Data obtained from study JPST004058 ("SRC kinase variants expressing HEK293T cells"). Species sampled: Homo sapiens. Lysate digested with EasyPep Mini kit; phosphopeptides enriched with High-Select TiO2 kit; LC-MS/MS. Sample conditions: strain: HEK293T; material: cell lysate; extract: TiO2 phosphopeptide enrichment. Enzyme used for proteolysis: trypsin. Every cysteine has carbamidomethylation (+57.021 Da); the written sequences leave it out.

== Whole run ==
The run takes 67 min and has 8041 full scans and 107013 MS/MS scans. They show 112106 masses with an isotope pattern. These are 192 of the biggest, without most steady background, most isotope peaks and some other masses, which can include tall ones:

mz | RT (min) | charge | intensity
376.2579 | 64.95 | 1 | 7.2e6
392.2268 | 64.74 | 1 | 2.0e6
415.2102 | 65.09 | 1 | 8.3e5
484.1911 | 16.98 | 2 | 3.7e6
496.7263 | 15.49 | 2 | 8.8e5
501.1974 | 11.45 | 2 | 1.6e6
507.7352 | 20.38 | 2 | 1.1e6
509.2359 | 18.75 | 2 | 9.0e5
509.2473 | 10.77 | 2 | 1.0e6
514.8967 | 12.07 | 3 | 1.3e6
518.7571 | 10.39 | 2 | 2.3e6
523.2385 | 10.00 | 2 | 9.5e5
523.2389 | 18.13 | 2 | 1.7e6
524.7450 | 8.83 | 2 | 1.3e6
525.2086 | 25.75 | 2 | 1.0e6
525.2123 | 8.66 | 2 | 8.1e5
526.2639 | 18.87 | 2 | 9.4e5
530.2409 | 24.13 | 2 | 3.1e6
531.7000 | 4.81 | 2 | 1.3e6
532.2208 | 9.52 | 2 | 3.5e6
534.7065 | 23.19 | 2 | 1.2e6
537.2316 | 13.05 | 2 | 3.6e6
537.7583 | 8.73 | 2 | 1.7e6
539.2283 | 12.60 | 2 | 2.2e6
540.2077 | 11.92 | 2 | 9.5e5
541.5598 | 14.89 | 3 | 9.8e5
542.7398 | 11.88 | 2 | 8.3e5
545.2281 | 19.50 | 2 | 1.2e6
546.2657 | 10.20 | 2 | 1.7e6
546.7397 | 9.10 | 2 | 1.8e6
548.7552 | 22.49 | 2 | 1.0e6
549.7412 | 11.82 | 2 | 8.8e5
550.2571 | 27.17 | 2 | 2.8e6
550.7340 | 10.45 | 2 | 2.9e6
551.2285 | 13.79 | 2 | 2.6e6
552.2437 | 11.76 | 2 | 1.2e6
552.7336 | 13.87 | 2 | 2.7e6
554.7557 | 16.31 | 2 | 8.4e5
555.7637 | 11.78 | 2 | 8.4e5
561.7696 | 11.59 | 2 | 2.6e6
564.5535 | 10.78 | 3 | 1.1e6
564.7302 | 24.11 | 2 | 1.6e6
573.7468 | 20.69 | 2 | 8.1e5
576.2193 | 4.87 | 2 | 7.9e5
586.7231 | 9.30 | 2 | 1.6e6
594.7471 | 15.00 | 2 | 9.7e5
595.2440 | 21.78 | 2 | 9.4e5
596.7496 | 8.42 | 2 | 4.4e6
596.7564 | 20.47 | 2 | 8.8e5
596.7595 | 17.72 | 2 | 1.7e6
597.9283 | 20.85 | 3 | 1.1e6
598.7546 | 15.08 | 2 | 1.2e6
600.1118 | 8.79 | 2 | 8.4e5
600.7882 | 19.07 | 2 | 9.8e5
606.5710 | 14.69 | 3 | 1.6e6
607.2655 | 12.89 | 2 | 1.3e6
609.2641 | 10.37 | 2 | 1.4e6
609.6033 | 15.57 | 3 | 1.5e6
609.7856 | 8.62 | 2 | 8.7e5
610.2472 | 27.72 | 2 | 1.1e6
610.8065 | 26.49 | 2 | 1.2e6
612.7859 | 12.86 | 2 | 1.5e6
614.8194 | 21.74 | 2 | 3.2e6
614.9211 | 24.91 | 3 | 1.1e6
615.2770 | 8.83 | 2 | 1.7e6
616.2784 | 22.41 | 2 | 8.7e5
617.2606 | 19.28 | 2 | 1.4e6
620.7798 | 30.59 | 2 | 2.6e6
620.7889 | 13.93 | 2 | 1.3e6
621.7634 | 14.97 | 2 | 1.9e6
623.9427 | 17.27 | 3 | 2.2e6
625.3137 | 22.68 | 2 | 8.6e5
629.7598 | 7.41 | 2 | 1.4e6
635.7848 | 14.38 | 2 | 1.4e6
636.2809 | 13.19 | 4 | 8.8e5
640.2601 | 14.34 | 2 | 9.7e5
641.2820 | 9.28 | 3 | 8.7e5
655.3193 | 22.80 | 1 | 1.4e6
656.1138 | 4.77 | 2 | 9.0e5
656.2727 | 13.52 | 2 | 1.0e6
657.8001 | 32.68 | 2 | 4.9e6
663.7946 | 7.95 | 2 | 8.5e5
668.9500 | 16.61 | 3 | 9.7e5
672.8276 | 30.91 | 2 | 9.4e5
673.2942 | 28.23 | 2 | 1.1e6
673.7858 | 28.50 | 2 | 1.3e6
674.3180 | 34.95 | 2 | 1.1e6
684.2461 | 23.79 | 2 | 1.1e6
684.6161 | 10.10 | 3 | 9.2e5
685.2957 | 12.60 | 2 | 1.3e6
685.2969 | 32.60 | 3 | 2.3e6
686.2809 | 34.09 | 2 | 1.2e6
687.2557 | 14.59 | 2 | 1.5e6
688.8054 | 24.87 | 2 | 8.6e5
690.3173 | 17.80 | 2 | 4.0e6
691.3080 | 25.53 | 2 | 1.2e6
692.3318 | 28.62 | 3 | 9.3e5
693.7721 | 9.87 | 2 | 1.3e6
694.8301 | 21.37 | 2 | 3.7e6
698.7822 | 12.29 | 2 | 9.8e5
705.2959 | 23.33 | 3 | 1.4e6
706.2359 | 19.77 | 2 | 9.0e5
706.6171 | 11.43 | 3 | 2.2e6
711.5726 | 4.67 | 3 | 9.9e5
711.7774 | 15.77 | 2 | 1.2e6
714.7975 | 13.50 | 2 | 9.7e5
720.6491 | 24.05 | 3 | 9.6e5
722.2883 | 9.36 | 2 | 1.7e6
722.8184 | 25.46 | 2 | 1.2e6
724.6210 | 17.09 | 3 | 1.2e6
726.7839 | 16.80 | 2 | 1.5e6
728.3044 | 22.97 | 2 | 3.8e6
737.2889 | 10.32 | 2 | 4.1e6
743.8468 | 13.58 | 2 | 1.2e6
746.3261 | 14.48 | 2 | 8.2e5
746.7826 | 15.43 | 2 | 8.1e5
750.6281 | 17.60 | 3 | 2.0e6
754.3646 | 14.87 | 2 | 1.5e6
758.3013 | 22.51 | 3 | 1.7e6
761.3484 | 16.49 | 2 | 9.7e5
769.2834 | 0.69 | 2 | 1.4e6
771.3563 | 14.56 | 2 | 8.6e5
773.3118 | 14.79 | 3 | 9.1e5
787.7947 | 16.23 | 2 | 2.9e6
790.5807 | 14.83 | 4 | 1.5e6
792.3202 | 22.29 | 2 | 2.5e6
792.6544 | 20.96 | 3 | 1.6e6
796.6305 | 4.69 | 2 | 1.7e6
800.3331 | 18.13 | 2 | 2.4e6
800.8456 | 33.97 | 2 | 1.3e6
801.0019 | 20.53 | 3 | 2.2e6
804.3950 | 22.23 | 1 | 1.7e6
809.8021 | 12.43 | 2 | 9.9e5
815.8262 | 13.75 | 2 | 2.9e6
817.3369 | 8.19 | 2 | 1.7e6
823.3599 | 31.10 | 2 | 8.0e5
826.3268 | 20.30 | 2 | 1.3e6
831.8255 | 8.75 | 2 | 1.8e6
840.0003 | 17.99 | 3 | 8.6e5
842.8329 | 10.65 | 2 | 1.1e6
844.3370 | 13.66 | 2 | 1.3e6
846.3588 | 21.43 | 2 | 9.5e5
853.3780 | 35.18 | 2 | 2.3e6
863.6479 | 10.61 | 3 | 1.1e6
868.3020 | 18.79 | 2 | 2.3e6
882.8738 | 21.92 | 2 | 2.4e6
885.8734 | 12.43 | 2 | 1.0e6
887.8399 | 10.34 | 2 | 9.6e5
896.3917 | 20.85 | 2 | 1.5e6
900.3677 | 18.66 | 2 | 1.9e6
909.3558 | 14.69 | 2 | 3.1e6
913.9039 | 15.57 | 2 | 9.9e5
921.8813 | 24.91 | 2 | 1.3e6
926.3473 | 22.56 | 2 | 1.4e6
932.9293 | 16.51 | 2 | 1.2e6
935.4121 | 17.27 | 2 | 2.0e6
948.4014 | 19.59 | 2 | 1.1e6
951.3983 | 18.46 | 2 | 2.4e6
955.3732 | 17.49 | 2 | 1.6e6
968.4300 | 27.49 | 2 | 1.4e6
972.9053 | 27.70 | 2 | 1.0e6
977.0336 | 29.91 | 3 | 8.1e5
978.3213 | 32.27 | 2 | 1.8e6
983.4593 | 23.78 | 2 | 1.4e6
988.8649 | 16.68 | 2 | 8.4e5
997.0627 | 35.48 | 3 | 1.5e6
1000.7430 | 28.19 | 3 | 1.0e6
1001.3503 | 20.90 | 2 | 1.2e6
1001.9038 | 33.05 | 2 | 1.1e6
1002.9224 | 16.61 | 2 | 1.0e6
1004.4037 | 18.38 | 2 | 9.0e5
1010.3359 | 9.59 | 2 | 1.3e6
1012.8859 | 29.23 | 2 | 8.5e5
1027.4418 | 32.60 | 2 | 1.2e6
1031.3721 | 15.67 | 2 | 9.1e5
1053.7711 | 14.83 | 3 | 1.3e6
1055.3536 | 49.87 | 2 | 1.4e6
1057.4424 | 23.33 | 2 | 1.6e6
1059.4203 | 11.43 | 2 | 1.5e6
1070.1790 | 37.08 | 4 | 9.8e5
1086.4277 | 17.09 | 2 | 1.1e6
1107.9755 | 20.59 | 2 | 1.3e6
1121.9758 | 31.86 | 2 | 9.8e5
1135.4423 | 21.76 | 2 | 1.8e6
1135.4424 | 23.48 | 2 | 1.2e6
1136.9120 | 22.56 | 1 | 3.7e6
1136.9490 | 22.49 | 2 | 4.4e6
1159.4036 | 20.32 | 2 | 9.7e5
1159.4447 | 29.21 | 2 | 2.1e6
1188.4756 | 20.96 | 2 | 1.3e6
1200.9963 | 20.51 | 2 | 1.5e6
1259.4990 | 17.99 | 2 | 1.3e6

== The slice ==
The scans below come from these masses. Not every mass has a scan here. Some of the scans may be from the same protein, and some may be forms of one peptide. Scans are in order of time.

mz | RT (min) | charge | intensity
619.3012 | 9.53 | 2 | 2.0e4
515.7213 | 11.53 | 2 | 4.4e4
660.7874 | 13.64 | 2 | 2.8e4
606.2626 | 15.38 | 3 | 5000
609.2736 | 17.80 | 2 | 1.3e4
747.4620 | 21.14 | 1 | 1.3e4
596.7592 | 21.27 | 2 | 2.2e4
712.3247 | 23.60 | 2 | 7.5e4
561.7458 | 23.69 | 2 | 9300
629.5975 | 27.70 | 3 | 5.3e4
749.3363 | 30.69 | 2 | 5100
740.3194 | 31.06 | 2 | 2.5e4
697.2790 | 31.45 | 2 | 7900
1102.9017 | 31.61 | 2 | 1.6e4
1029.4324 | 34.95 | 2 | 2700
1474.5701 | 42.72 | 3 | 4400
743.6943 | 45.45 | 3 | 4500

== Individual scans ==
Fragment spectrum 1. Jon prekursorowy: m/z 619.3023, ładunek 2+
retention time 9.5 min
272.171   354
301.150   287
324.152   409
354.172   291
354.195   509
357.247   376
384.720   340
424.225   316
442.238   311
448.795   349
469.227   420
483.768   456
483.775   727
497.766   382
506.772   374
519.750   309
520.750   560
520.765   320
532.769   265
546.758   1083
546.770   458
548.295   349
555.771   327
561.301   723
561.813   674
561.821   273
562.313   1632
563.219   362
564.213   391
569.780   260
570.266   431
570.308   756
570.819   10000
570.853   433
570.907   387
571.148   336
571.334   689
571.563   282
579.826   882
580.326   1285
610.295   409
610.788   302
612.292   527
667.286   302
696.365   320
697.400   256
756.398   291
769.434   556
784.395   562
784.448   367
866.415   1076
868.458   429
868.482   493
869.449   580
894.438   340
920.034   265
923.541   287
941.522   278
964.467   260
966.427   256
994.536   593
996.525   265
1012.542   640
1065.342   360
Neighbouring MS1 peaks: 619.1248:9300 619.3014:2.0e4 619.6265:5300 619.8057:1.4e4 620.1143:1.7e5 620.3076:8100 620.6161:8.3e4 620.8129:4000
Proposed sequence: AQTAPTKTS[+79.9663]PR (fair); alternatively AQTAPTKT[+79.9663]SPR (speculative); alternatively AQTAPT[+79.9663]KTSPR (speculative)
Fragment ions (first sequence): y7 = 866.415; parent-H3PO4 2+ = 570.308; b9-H3PO4 = 868.458; y8 2+ = 469.227; parent-H2O 2+ = 610.295; y2 = 272.171; y7-H3PO4 2+ = 384.720; y4-H3PO4 = 442.238; y9 2+ = 519.750; parent-NH3 2+ = 610.788; b4-H2O = 354.172; b3 = 301.150; b9 = 966.427

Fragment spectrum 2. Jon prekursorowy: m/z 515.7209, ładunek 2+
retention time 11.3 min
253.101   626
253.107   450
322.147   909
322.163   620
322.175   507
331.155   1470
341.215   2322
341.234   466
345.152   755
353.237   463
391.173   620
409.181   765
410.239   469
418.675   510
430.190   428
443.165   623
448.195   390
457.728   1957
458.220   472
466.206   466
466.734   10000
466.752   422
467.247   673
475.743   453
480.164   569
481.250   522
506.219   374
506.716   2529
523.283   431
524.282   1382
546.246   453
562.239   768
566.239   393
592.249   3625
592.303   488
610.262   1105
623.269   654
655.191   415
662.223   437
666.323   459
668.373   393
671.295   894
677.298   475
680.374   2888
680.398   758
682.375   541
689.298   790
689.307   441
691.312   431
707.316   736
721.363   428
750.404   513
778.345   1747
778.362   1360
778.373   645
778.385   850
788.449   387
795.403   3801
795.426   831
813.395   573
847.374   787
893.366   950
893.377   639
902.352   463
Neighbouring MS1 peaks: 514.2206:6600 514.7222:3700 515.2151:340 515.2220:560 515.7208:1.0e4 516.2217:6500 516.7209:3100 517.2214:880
Proposed sequence: DHNVGS[+79.9663]PPK (fair); alternatively HDNVGS[+79.9663]PPK (speculative)
Fragment ions (first sequence): parent-H3PO4 2+ = 466.734; b6-H3PO4 = 592.249; y7-H3PO4 = 680.374; parent-H2O 2+ = 506.716; y3 = 341.215; y7 = 778.345; b7-H3PO4 = 689.298; b7-H3PO4 2+ = 345.152; y4-H3PO4 = 410.239; b4 = 466.206; b5-H2O 2+ = 253.107; b4-H2O = 448.195

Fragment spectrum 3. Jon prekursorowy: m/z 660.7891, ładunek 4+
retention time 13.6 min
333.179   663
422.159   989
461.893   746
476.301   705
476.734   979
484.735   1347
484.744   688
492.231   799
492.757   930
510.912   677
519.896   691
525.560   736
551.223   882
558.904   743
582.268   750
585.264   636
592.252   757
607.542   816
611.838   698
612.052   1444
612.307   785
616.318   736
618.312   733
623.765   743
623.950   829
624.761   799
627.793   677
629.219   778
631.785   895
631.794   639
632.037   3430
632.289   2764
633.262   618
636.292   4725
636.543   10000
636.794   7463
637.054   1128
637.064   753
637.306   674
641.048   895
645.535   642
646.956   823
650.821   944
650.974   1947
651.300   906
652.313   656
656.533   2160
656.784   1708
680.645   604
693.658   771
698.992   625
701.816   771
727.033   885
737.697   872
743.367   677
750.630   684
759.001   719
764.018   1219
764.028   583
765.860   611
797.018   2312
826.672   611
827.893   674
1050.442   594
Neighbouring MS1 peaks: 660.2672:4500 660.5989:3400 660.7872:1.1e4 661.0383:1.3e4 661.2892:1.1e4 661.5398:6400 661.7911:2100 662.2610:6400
Proposed sequence: DHNVGS[+79.9663]PPKSPTHAS[+79.9663]PQHTQTEK (speculative); alternatively DHNVGS[+79.9663]PPKS[+79.9663]PTHASPQHTQTEK (speculative); alternatively DHNVGSPPKS[+79.9663]PTHAS[+79.9663]PQHTQTEK (speculative)
Fragment ions (first sequence): parent-H3PO4 4+ M+1 = 636.543; parent-H3PO4 4+ M+2 = 636.794; parent-H3PO4 4+ = 636.292; parent-NH3 4+ = 656.533; y17 3+ = 650.974; parent-NH3 4+ M+1 = 656.784; b6-H3PO4 = 592.252; y8 2+ = 484.744; y6 = 743.367; b17 3+ = 633.262; y14-H3PO4 2+ = 765.860; y18-H2O 2+ = 1050.442

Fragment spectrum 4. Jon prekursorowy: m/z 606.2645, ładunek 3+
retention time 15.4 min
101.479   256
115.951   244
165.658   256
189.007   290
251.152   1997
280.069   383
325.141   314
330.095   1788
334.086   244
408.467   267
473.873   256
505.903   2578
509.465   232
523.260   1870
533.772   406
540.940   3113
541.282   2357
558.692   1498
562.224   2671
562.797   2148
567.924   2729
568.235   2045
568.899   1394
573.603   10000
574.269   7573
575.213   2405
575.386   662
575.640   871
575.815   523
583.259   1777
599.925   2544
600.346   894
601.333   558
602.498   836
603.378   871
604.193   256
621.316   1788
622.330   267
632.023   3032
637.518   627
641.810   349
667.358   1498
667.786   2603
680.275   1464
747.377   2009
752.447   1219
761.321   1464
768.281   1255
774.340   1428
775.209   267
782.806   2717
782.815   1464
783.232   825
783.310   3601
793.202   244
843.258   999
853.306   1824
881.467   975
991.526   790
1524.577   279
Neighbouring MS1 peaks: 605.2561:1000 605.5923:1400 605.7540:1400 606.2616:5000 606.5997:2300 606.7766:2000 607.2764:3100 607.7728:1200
Proposed sequence: unassigned

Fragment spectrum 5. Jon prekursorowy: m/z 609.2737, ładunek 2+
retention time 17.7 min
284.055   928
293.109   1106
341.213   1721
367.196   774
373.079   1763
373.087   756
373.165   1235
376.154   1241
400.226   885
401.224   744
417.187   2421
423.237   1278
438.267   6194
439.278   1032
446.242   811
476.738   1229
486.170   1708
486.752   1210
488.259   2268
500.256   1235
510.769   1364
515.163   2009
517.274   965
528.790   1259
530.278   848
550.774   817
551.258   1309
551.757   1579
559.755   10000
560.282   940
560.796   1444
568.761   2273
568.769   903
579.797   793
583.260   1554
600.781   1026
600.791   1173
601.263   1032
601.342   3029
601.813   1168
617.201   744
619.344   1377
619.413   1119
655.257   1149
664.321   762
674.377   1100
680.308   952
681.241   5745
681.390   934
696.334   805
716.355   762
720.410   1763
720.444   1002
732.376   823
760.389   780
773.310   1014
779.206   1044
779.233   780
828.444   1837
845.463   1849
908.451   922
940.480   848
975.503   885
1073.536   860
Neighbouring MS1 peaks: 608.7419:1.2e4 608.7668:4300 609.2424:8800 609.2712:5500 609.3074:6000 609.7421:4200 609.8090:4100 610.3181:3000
Proposed sequence: Y[+79.9663]ELMRPSNK (firm)
Fragment ions: y5 = 601.342; y7 = 845.463; y7-NH3 = 828.444; b2 = 373.079; b3 = 486.170; y7 2+ = 423.237; b5 = 773.310; parent-H3PO4 2+ = 560.282; y6 = 732.376; b4 = 617.201

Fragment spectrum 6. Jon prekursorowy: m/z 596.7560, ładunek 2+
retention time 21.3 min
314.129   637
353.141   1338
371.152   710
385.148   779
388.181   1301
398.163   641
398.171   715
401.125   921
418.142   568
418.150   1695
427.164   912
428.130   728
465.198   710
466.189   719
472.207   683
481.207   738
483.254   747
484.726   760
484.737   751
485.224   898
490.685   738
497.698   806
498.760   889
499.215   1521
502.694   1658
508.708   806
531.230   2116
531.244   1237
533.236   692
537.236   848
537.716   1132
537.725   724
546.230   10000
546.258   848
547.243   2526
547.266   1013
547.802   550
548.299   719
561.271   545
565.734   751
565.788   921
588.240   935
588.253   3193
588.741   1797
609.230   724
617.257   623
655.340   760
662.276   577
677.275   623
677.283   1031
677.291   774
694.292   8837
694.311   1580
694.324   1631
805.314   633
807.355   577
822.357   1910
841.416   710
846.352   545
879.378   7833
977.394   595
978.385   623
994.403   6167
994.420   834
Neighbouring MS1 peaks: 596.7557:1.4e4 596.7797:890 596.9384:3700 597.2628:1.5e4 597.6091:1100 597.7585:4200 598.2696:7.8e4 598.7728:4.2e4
Proposed sequence: TPDGQYIY[+79.9663]R (firm)
Fragment ions: y8 2+ = 546.230; y4 = 694.292; y6 = 879.378; y7 = 994.403; y3 = 531.230; y5 = 822.357; y2 = 418.150; b5 = 499.215; b4-H2O = 353.141; y8-NH3 2+ = 537.716; parent-NH3 2+ = 588.240; y2-NH3 = 401.125; y8-H2O 2+ = 537.236; y7 2+ = 497.698; b5-H2O = 481.207; b4 = 371.152; internal PDGQ = 398.163; b3 = 314.129; y5-NH3 = 805.314; y4-NH3 = 677.275; y7-NH3 = 977.394; b6 = 662.276

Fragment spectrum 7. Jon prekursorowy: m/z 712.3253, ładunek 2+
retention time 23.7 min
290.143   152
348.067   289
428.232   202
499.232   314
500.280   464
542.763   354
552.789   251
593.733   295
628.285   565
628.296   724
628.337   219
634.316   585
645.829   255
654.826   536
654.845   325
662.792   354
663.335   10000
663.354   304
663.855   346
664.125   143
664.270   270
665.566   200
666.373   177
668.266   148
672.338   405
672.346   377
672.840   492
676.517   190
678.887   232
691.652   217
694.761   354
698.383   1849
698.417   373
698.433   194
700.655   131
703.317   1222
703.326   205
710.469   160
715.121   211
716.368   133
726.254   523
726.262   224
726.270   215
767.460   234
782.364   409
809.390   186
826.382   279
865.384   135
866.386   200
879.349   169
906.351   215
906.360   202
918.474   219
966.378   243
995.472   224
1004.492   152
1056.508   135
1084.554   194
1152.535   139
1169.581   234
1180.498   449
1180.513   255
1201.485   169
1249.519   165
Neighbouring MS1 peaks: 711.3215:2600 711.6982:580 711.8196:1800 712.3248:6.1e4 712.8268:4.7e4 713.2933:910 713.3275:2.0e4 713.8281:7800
Proposed sequence: none found

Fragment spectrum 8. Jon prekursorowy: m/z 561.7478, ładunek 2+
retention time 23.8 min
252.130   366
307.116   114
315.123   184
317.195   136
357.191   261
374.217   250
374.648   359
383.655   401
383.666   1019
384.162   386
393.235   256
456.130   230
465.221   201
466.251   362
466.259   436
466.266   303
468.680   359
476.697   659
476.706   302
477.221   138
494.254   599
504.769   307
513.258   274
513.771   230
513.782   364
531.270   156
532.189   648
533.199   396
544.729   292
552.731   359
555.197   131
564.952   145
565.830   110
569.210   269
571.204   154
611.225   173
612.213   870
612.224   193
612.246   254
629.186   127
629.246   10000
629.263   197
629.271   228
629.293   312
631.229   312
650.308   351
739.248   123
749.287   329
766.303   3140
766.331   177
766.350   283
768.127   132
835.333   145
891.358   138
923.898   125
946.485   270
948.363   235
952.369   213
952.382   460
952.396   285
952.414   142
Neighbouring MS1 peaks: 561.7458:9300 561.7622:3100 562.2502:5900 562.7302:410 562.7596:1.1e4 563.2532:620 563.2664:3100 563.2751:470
Proposed sequence: GLWHPY[+79.9663]NR (firm)
Fragment ions: y4 = 629.246; y5 = 766.303; y4-NH3 = 612.213; y6 2+ = 476.697; y3 = 532.189; b4 = 494.254; y6 = 952.382; a4 = 466.259; y5 2+ = 383.655; y5-NH3 = 749.287; b3 = 357.191; b7 = 948.363; y4 2+ = 315.123

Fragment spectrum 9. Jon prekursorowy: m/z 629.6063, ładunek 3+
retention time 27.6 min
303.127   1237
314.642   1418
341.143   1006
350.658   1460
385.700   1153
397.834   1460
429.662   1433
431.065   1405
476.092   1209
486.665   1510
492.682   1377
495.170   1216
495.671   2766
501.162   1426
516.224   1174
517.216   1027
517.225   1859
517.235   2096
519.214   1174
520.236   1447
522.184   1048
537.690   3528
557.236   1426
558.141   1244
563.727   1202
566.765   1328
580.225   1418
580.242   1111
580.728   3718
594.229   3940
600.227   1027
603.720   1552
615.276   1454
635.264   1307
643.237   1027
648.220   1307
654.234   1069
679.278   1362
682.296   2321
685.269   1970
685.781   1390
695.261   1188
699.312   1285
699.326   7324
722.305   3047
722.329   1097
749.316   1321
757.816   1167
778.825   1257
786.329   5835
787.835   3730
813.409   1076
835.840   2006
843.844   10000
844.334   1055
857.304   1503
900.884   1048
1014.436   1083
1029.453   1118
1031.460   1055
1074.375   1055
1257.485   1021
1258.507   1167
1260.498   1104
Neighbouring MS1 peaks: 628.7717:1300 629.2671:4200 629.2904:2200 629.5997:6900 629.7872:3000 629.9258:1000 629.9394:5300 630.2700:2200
Proposed sequence: SLDGASVNENHEIY[+79.9663]MK (good)
Fragment ions: y14 2+ = 843.844; y13 2+ = 786.329; y11 2+ = 722.305; y12-NH3 2+ = 749.316; y8-NH3 2+ = 563.727; y12 2+ = 757.816; y9 = 1257.485

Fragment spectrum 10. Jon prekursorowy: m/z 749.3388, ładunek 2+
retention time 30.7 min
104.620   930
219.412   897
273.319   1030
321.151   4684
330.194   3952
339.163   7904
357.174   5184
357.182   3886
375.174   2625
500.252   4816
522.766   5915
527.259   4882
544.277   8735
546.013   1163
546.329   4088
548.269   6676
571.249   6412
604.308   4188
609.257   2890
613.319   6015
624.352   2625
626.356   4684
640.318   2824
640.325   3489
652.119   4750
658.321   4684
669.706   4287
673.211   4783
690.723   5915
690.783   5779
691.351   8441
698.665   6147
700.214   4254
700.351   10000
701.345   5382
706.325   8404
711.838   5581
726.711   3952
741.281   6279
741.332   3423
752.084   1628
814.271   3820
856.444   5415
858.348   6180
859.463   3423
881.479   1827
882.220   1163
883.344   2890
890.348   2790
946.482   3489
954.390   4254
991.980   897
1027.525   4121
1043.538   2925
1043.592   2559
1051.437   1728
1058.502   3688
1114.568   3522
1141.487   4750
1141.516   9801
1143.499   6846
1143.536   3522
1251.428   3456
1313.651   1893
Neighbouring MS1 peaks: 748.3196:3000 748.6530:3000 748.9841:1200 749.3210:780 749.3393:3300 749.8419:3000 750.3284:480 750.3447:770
Proposed sequence: SPTAPSVFS[+79.9663]PTGNR (good)
Fragment ions: parent-H3PO4 2+ = 700.351; y10 = 1141.516; y5 = 544.277; b4-H2O = 339.163; y10 2+ = 571.249; y7 = 858.348; b4 = 357.174; y5-NH3 = 527.259; b9 = 954.390; y11-H3PO4 = 1114.568; b7 = 640.325; y9-H3PO4 = 946.482; y10-H3PO4 = 1043.538; b10 = 1051.437

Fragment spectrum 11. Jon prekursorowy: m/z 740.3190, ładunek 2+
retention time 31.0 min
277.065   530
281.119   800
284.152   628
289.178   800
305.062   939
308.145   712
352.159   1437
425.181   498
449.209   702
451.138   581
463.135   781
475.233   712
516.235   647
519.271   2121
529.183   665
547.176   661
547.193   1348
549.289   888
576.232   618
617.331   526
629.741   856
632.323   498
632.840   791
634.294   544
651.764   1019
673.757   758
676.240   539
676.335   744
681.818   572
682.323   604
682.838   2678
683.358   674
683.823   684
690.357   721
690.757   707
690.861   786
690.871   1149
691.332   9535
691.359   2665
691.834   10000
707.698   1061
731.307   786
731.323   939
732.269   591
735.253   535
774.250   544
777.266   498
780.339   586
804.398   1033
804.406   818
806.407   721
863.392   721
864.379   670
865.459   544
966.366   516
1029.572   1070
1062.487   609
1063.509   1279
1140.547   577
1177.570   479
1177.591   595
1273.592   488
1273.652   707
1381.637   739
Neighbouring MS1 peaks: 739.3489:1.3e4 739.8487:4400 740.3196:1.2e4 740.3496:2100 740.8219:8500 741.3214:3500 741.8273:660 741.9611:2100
Proposed sequence: HS[+79.9663]LEEGLDMVNR (firm)
Fragment ions: parent-H3PO4 2+ M+1 = 691.834; parent-H3PO4 2+ = 691.332; y4 = 519.271; b4 = 547.193; b2 = 305.062; y7 = 804.406; parent-H2O 2+ = 731.307; b8-H3PO4 = 863.392; b4-H3PO4 = 449.209; b4-H2O = 529.183; y9 = 1062.487; y5 = 634.294; b5 = 676.240; a2 = 277.065

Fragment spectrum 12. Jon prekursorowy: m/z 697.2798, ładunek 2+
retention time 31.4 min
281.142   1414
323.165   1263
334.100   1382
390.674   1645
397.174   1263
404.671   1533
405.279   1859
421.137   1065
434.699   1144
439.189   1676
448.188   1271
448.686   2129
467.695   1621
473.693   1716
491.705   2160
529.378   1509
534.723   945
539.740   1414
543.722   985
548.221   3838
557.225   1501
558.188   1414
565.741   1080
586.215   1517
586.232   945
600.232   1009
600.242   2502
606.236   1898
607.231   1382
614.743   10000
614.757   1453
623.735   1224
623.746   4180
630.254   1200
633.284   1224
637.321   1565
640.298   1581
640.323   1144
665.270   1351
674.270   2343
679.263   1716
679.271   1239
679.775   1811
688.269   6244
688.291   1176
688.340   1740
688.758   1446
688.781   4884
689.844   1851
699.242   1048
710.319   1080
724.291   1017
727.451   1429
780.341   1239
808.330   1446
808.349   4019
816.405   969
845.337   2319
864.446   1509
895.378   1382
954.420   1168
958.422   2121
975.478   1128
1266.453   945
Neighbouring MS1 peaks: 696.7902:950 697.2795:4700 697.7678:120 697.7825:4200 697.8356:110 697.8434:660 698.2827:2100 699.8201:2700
Proposed sequence: KDY[+79.9663]LAHSSMDF (firm)
Fragment ions: b10 2+ = 614.743; parent-H2O 2+ = 688.269; b9-H2O 2+ = 548.221; b4 = 600.242; b8 2+ = 491.705; b7-H2O 2+ = 439.189; b6 2+ = 404.671; y5 = 586.215; b9 2+ = 557.225; parent-NH3 2+ = 688.758; b6 = 808.330; b7 = 895.378; b7 2+ = 448.188; a6 = 780.341; internal SSMD = 421.137

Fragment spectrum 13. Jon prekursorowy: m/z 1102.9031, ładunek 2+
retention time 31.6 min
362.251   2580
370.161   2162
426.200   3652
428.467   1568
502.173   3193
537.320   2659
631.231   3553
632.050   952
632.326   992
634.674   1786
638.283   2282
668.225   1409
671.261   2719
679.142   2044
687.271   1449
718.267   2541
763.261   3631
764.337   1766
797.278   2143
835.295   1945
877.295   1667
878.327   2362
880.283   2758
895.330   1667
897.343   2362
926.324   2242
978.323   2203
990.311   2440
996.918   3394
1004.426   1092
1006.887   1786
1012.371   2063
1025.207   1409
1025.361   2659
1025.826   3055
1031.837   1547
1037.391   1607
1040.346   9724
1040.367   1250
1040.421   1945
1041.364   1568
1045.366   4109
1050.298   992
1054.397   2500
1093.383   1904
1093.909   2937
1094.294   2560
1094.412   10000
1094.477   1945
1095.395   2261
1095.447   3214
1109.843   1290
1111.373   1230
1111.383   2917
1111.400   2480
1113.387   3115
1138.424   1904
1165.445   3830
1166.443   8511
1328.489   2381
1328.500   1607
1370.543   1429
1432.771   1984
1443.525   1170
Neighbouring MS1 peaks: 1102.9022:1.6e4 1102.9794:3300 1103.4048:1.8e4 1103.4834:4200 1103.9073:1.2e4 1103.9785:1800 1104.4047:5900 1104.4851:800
Proposed sequence: DQEEEMDYAPDDVYDY[+79.9663]K (tentative); alternatively DQEEEMDYAPDDVY[+79.9663]DYK (tentative)
Fragment ions (first sequence): y8 = 1094.412; b8 = 1040.346; y16 2+ = 1045.366; y9 = 1165.445; b5 = 631.231; b4 = 502.173; parent-H2O 2+ = 1093.909; b9 = 1111.383; b9-H2O = 1093.383; b7 = 877.295; y10 = 1328.500; y4 = 668.225; y11 = 1443.525

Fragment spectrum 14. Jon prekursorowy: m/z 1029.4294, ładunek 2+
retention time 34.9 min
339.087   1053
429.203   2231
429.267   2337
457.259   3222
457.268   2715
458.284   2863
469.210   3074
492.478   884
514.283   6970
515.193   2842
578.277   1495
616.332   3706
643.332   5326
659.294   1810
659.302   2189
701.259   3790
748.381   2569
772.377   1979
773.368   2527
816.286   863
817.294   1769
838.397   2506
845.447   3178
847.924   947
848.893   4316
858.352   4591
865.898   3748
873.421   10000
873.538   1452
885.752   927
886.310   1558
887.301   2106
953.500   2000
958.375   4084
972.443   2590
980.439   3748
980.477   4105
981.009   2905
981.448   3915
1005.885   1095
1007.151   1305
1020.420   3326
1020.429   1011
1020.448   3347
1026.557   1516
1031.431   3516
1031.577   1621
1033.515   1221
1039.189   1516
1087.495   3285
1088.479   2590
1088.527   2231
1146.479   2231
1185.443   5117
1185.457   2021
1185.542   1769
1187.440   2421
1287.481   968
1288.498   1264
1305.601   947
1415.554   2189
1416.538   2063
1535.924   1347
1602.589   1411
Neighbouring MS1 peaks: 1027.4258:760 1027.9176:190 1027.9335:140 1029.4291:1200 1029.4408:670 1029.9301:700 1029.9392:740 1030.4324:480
Proposed sequence: TELLGEETPMAADEGS[+79.9663]AEK (good)
Fragment ions: b8 = 873.421; b5 = 514.283; b6 = 643.332; y11 = 1185.443; parent-H3PO4 2+ = 980.439; b4 = 457.268; y13 = 1415.554; b7 = 772.377; y13-H3PO4 2+ = 659.294; y8 = 886.310; parent-H2O 2+ = 1020.429

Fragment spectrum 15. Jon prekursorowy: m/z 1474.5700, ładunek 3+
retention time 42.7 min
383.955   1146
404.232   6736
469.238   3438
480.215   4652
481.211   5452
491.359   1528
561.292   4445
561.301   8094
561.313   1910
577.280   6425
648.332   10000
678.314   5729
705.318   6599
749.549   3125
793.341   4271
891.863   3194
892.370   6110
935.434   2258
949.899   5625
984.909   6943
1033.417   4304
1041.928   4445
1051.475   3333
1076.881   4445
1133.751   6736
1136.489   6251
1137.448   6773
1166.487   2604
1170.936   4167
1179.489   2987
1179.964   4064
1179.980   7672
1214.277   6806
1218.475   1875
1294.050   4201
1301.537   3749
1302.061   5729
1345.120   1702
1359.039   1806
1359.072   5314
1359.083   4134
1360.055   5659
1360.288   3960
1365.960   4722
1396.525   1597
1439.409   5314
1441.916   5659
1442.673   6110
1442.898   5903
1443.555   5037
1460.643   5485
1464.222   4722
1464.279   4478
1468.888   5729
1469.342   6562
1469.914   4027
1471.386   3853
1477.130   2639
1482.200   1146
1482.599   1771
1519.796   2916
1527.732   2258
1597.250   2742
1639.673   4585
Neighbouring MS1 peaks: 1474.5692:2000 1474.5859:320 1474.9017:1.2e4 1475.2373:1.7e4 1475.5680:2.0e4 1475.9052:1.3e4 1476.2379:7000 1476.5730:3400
Proposed sequence: TQSYPTDWS[+79.9663]DDESNNPFSSTDANGDSNPFDDDATSGTEVR (tentative); alternatively TQSYPTDWSDDES[+79.9663]NNPFSSTDANGDSNPFDDDATSGTEVR (speculative); alternatively TQSY[+79.9663]PTDWSDDESNNPFSSTDANGDSNPFDDDATSGTEVR (speculative)
Fragment ions (first sequence): y6 = 648.332; y5 = 561.301; y23 2+ M+1 = 1179.980; y13 2+ = 705.318; y17 2+ M+1 = 892.370; b6 = 678.314; parent-NH3 3+ = 1468.888; parent-H3PO4 3+ = 1441.916; b4 = 480.215; y20 2+ = 1041.928; y20-NH3 2+ = 1033.417; b7 = 793.341; y25 2+ = 1301.537; y17 2+ = 891.863; y23 2+ = 1179.489; y9 = 935.434

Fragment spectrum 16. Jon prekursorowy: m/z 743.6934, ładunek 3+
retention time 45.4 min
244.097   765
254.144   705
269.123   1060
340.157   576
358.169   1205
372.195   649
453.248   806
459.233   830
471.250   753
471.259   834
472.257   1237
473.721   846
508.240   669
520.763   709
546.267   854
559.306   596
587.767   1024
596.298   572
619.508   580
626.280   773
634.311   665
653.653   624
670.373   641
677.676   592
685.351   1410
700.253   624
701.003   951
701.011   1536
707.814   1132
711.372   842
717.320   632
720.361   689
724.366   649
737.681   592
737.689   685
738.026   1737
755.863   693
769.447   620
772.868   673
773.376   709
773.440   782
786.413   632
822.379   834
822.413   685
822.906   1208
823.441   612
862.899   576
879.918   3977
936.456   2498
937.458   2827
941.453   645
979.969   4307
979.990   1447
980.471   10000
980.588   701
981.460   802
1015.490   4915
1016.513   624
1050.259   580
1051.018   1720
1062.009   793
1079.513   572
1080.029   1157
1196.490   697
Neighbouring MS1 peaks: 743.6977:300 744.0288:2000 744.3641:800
Proposed sequence: AGAASLDVIQEVEY[+79.9663]VKEEAK (firm)
Fragment ions: y16 2+ M+1 = 980.471; y17 2+ = 1015.490; y16 2+ = 979.969; y14 2+ = 879.918; y15 2+ = 936.456; parent-NH3 3+ = 738.026; y18 2+ = 1051.018; y18 3+ = 701.011; b8 = 685.351; b5 = 358.169; y11-NH3 2+ = 707.814; y9 2+ = 587.767; y7 2+ = 473.721; b6 = 471.259; b6-H2O = 453.248; y12 2+ M+1 = 773.376; parent-H2O 3+ = 737.689; y13 2+ = 822.413; y12 2+ = 772.868; b5-H2O = 340.157; y19 2+ = 1079.513

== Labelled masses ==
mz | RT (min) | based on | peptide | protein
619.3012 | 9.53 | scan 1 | AQTAPTKTS[+79.9663]PR (site uncertain) | TRIP12
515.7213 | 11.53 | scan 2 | DHNVGS[+79.9663]PPK (uncertain) | BLTP3B, if the peptide is right
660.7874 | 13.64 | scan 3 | DHNVGS[+79.9663]PPKSPTHAS[+79.9663]PQHTQTEK (only a guess) | BLTP3B, if the peptide is right
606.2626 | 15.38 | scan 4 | no label | -
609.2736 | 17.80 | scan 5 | Y[+79.9663]ELMRPSNK | EHMT1
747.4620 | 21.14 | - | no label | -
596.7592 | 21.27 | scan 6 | TPDGQYIY[+79.9663]R | CHTF18
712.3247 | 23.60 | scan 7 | no label | -
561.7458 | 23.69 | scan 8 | GLWHPY[+79.9663]NR | TRIP12
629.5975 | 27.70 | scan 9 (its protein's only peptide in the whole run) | SLDGASVNENHEIY[+79.9663]MK | EPB41L3 (or a close relative) (rests on one peptide)
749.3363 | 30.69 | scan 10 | SPTAPSVFS[+79.9663]PTGNR | NELFA
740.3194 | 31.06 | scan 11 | HS[+79.9663]LEEGLDMVNR | PABIR2
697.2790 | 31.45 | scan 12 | KDY[+79.9663]LAHSSMDF | DDX41
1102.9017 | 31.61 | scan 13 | DQEEEMDYAPDDVYDY[+79.9663]K (site uncertain) | PAF1
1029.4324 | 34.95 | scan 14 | TELLGEETPMAADEGS[+79.9663]AEK | EHMT1
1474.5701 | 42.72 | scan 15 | TQSYPTDWS[+79.9663]DDESNNPFSSTDANGDSNPFDDDATSGTEVR (uncertain) | PACSIN2, if the peptide is right
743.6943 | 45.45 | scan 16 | AGAASLDVIQEVEY[+79.9663]VKEEAK | DDX41

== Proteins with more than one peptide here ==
- Scans 1 and 8: 2 peptides of E3 ubiquitin-protein ligase TRIP12 (TRIP12, Q14669). These scans cover residues 770-777 and 1419-1429 of its 1992 residues.
- Scans 5 and 14: 2 peptides of Histone-lysine N-methyltransferase EHMT1 (EHMT1, Q9H9B1). These scans cover residues 23-41 and 560-568 of its 1298 residues.
- Scans 12 and 16: 2 peptides of Probable ATP-dependent RNA helicase DDX41 (DDX41, Q9UJV9). These scans cover residues 401-420 and 612-622 of its 622 residues.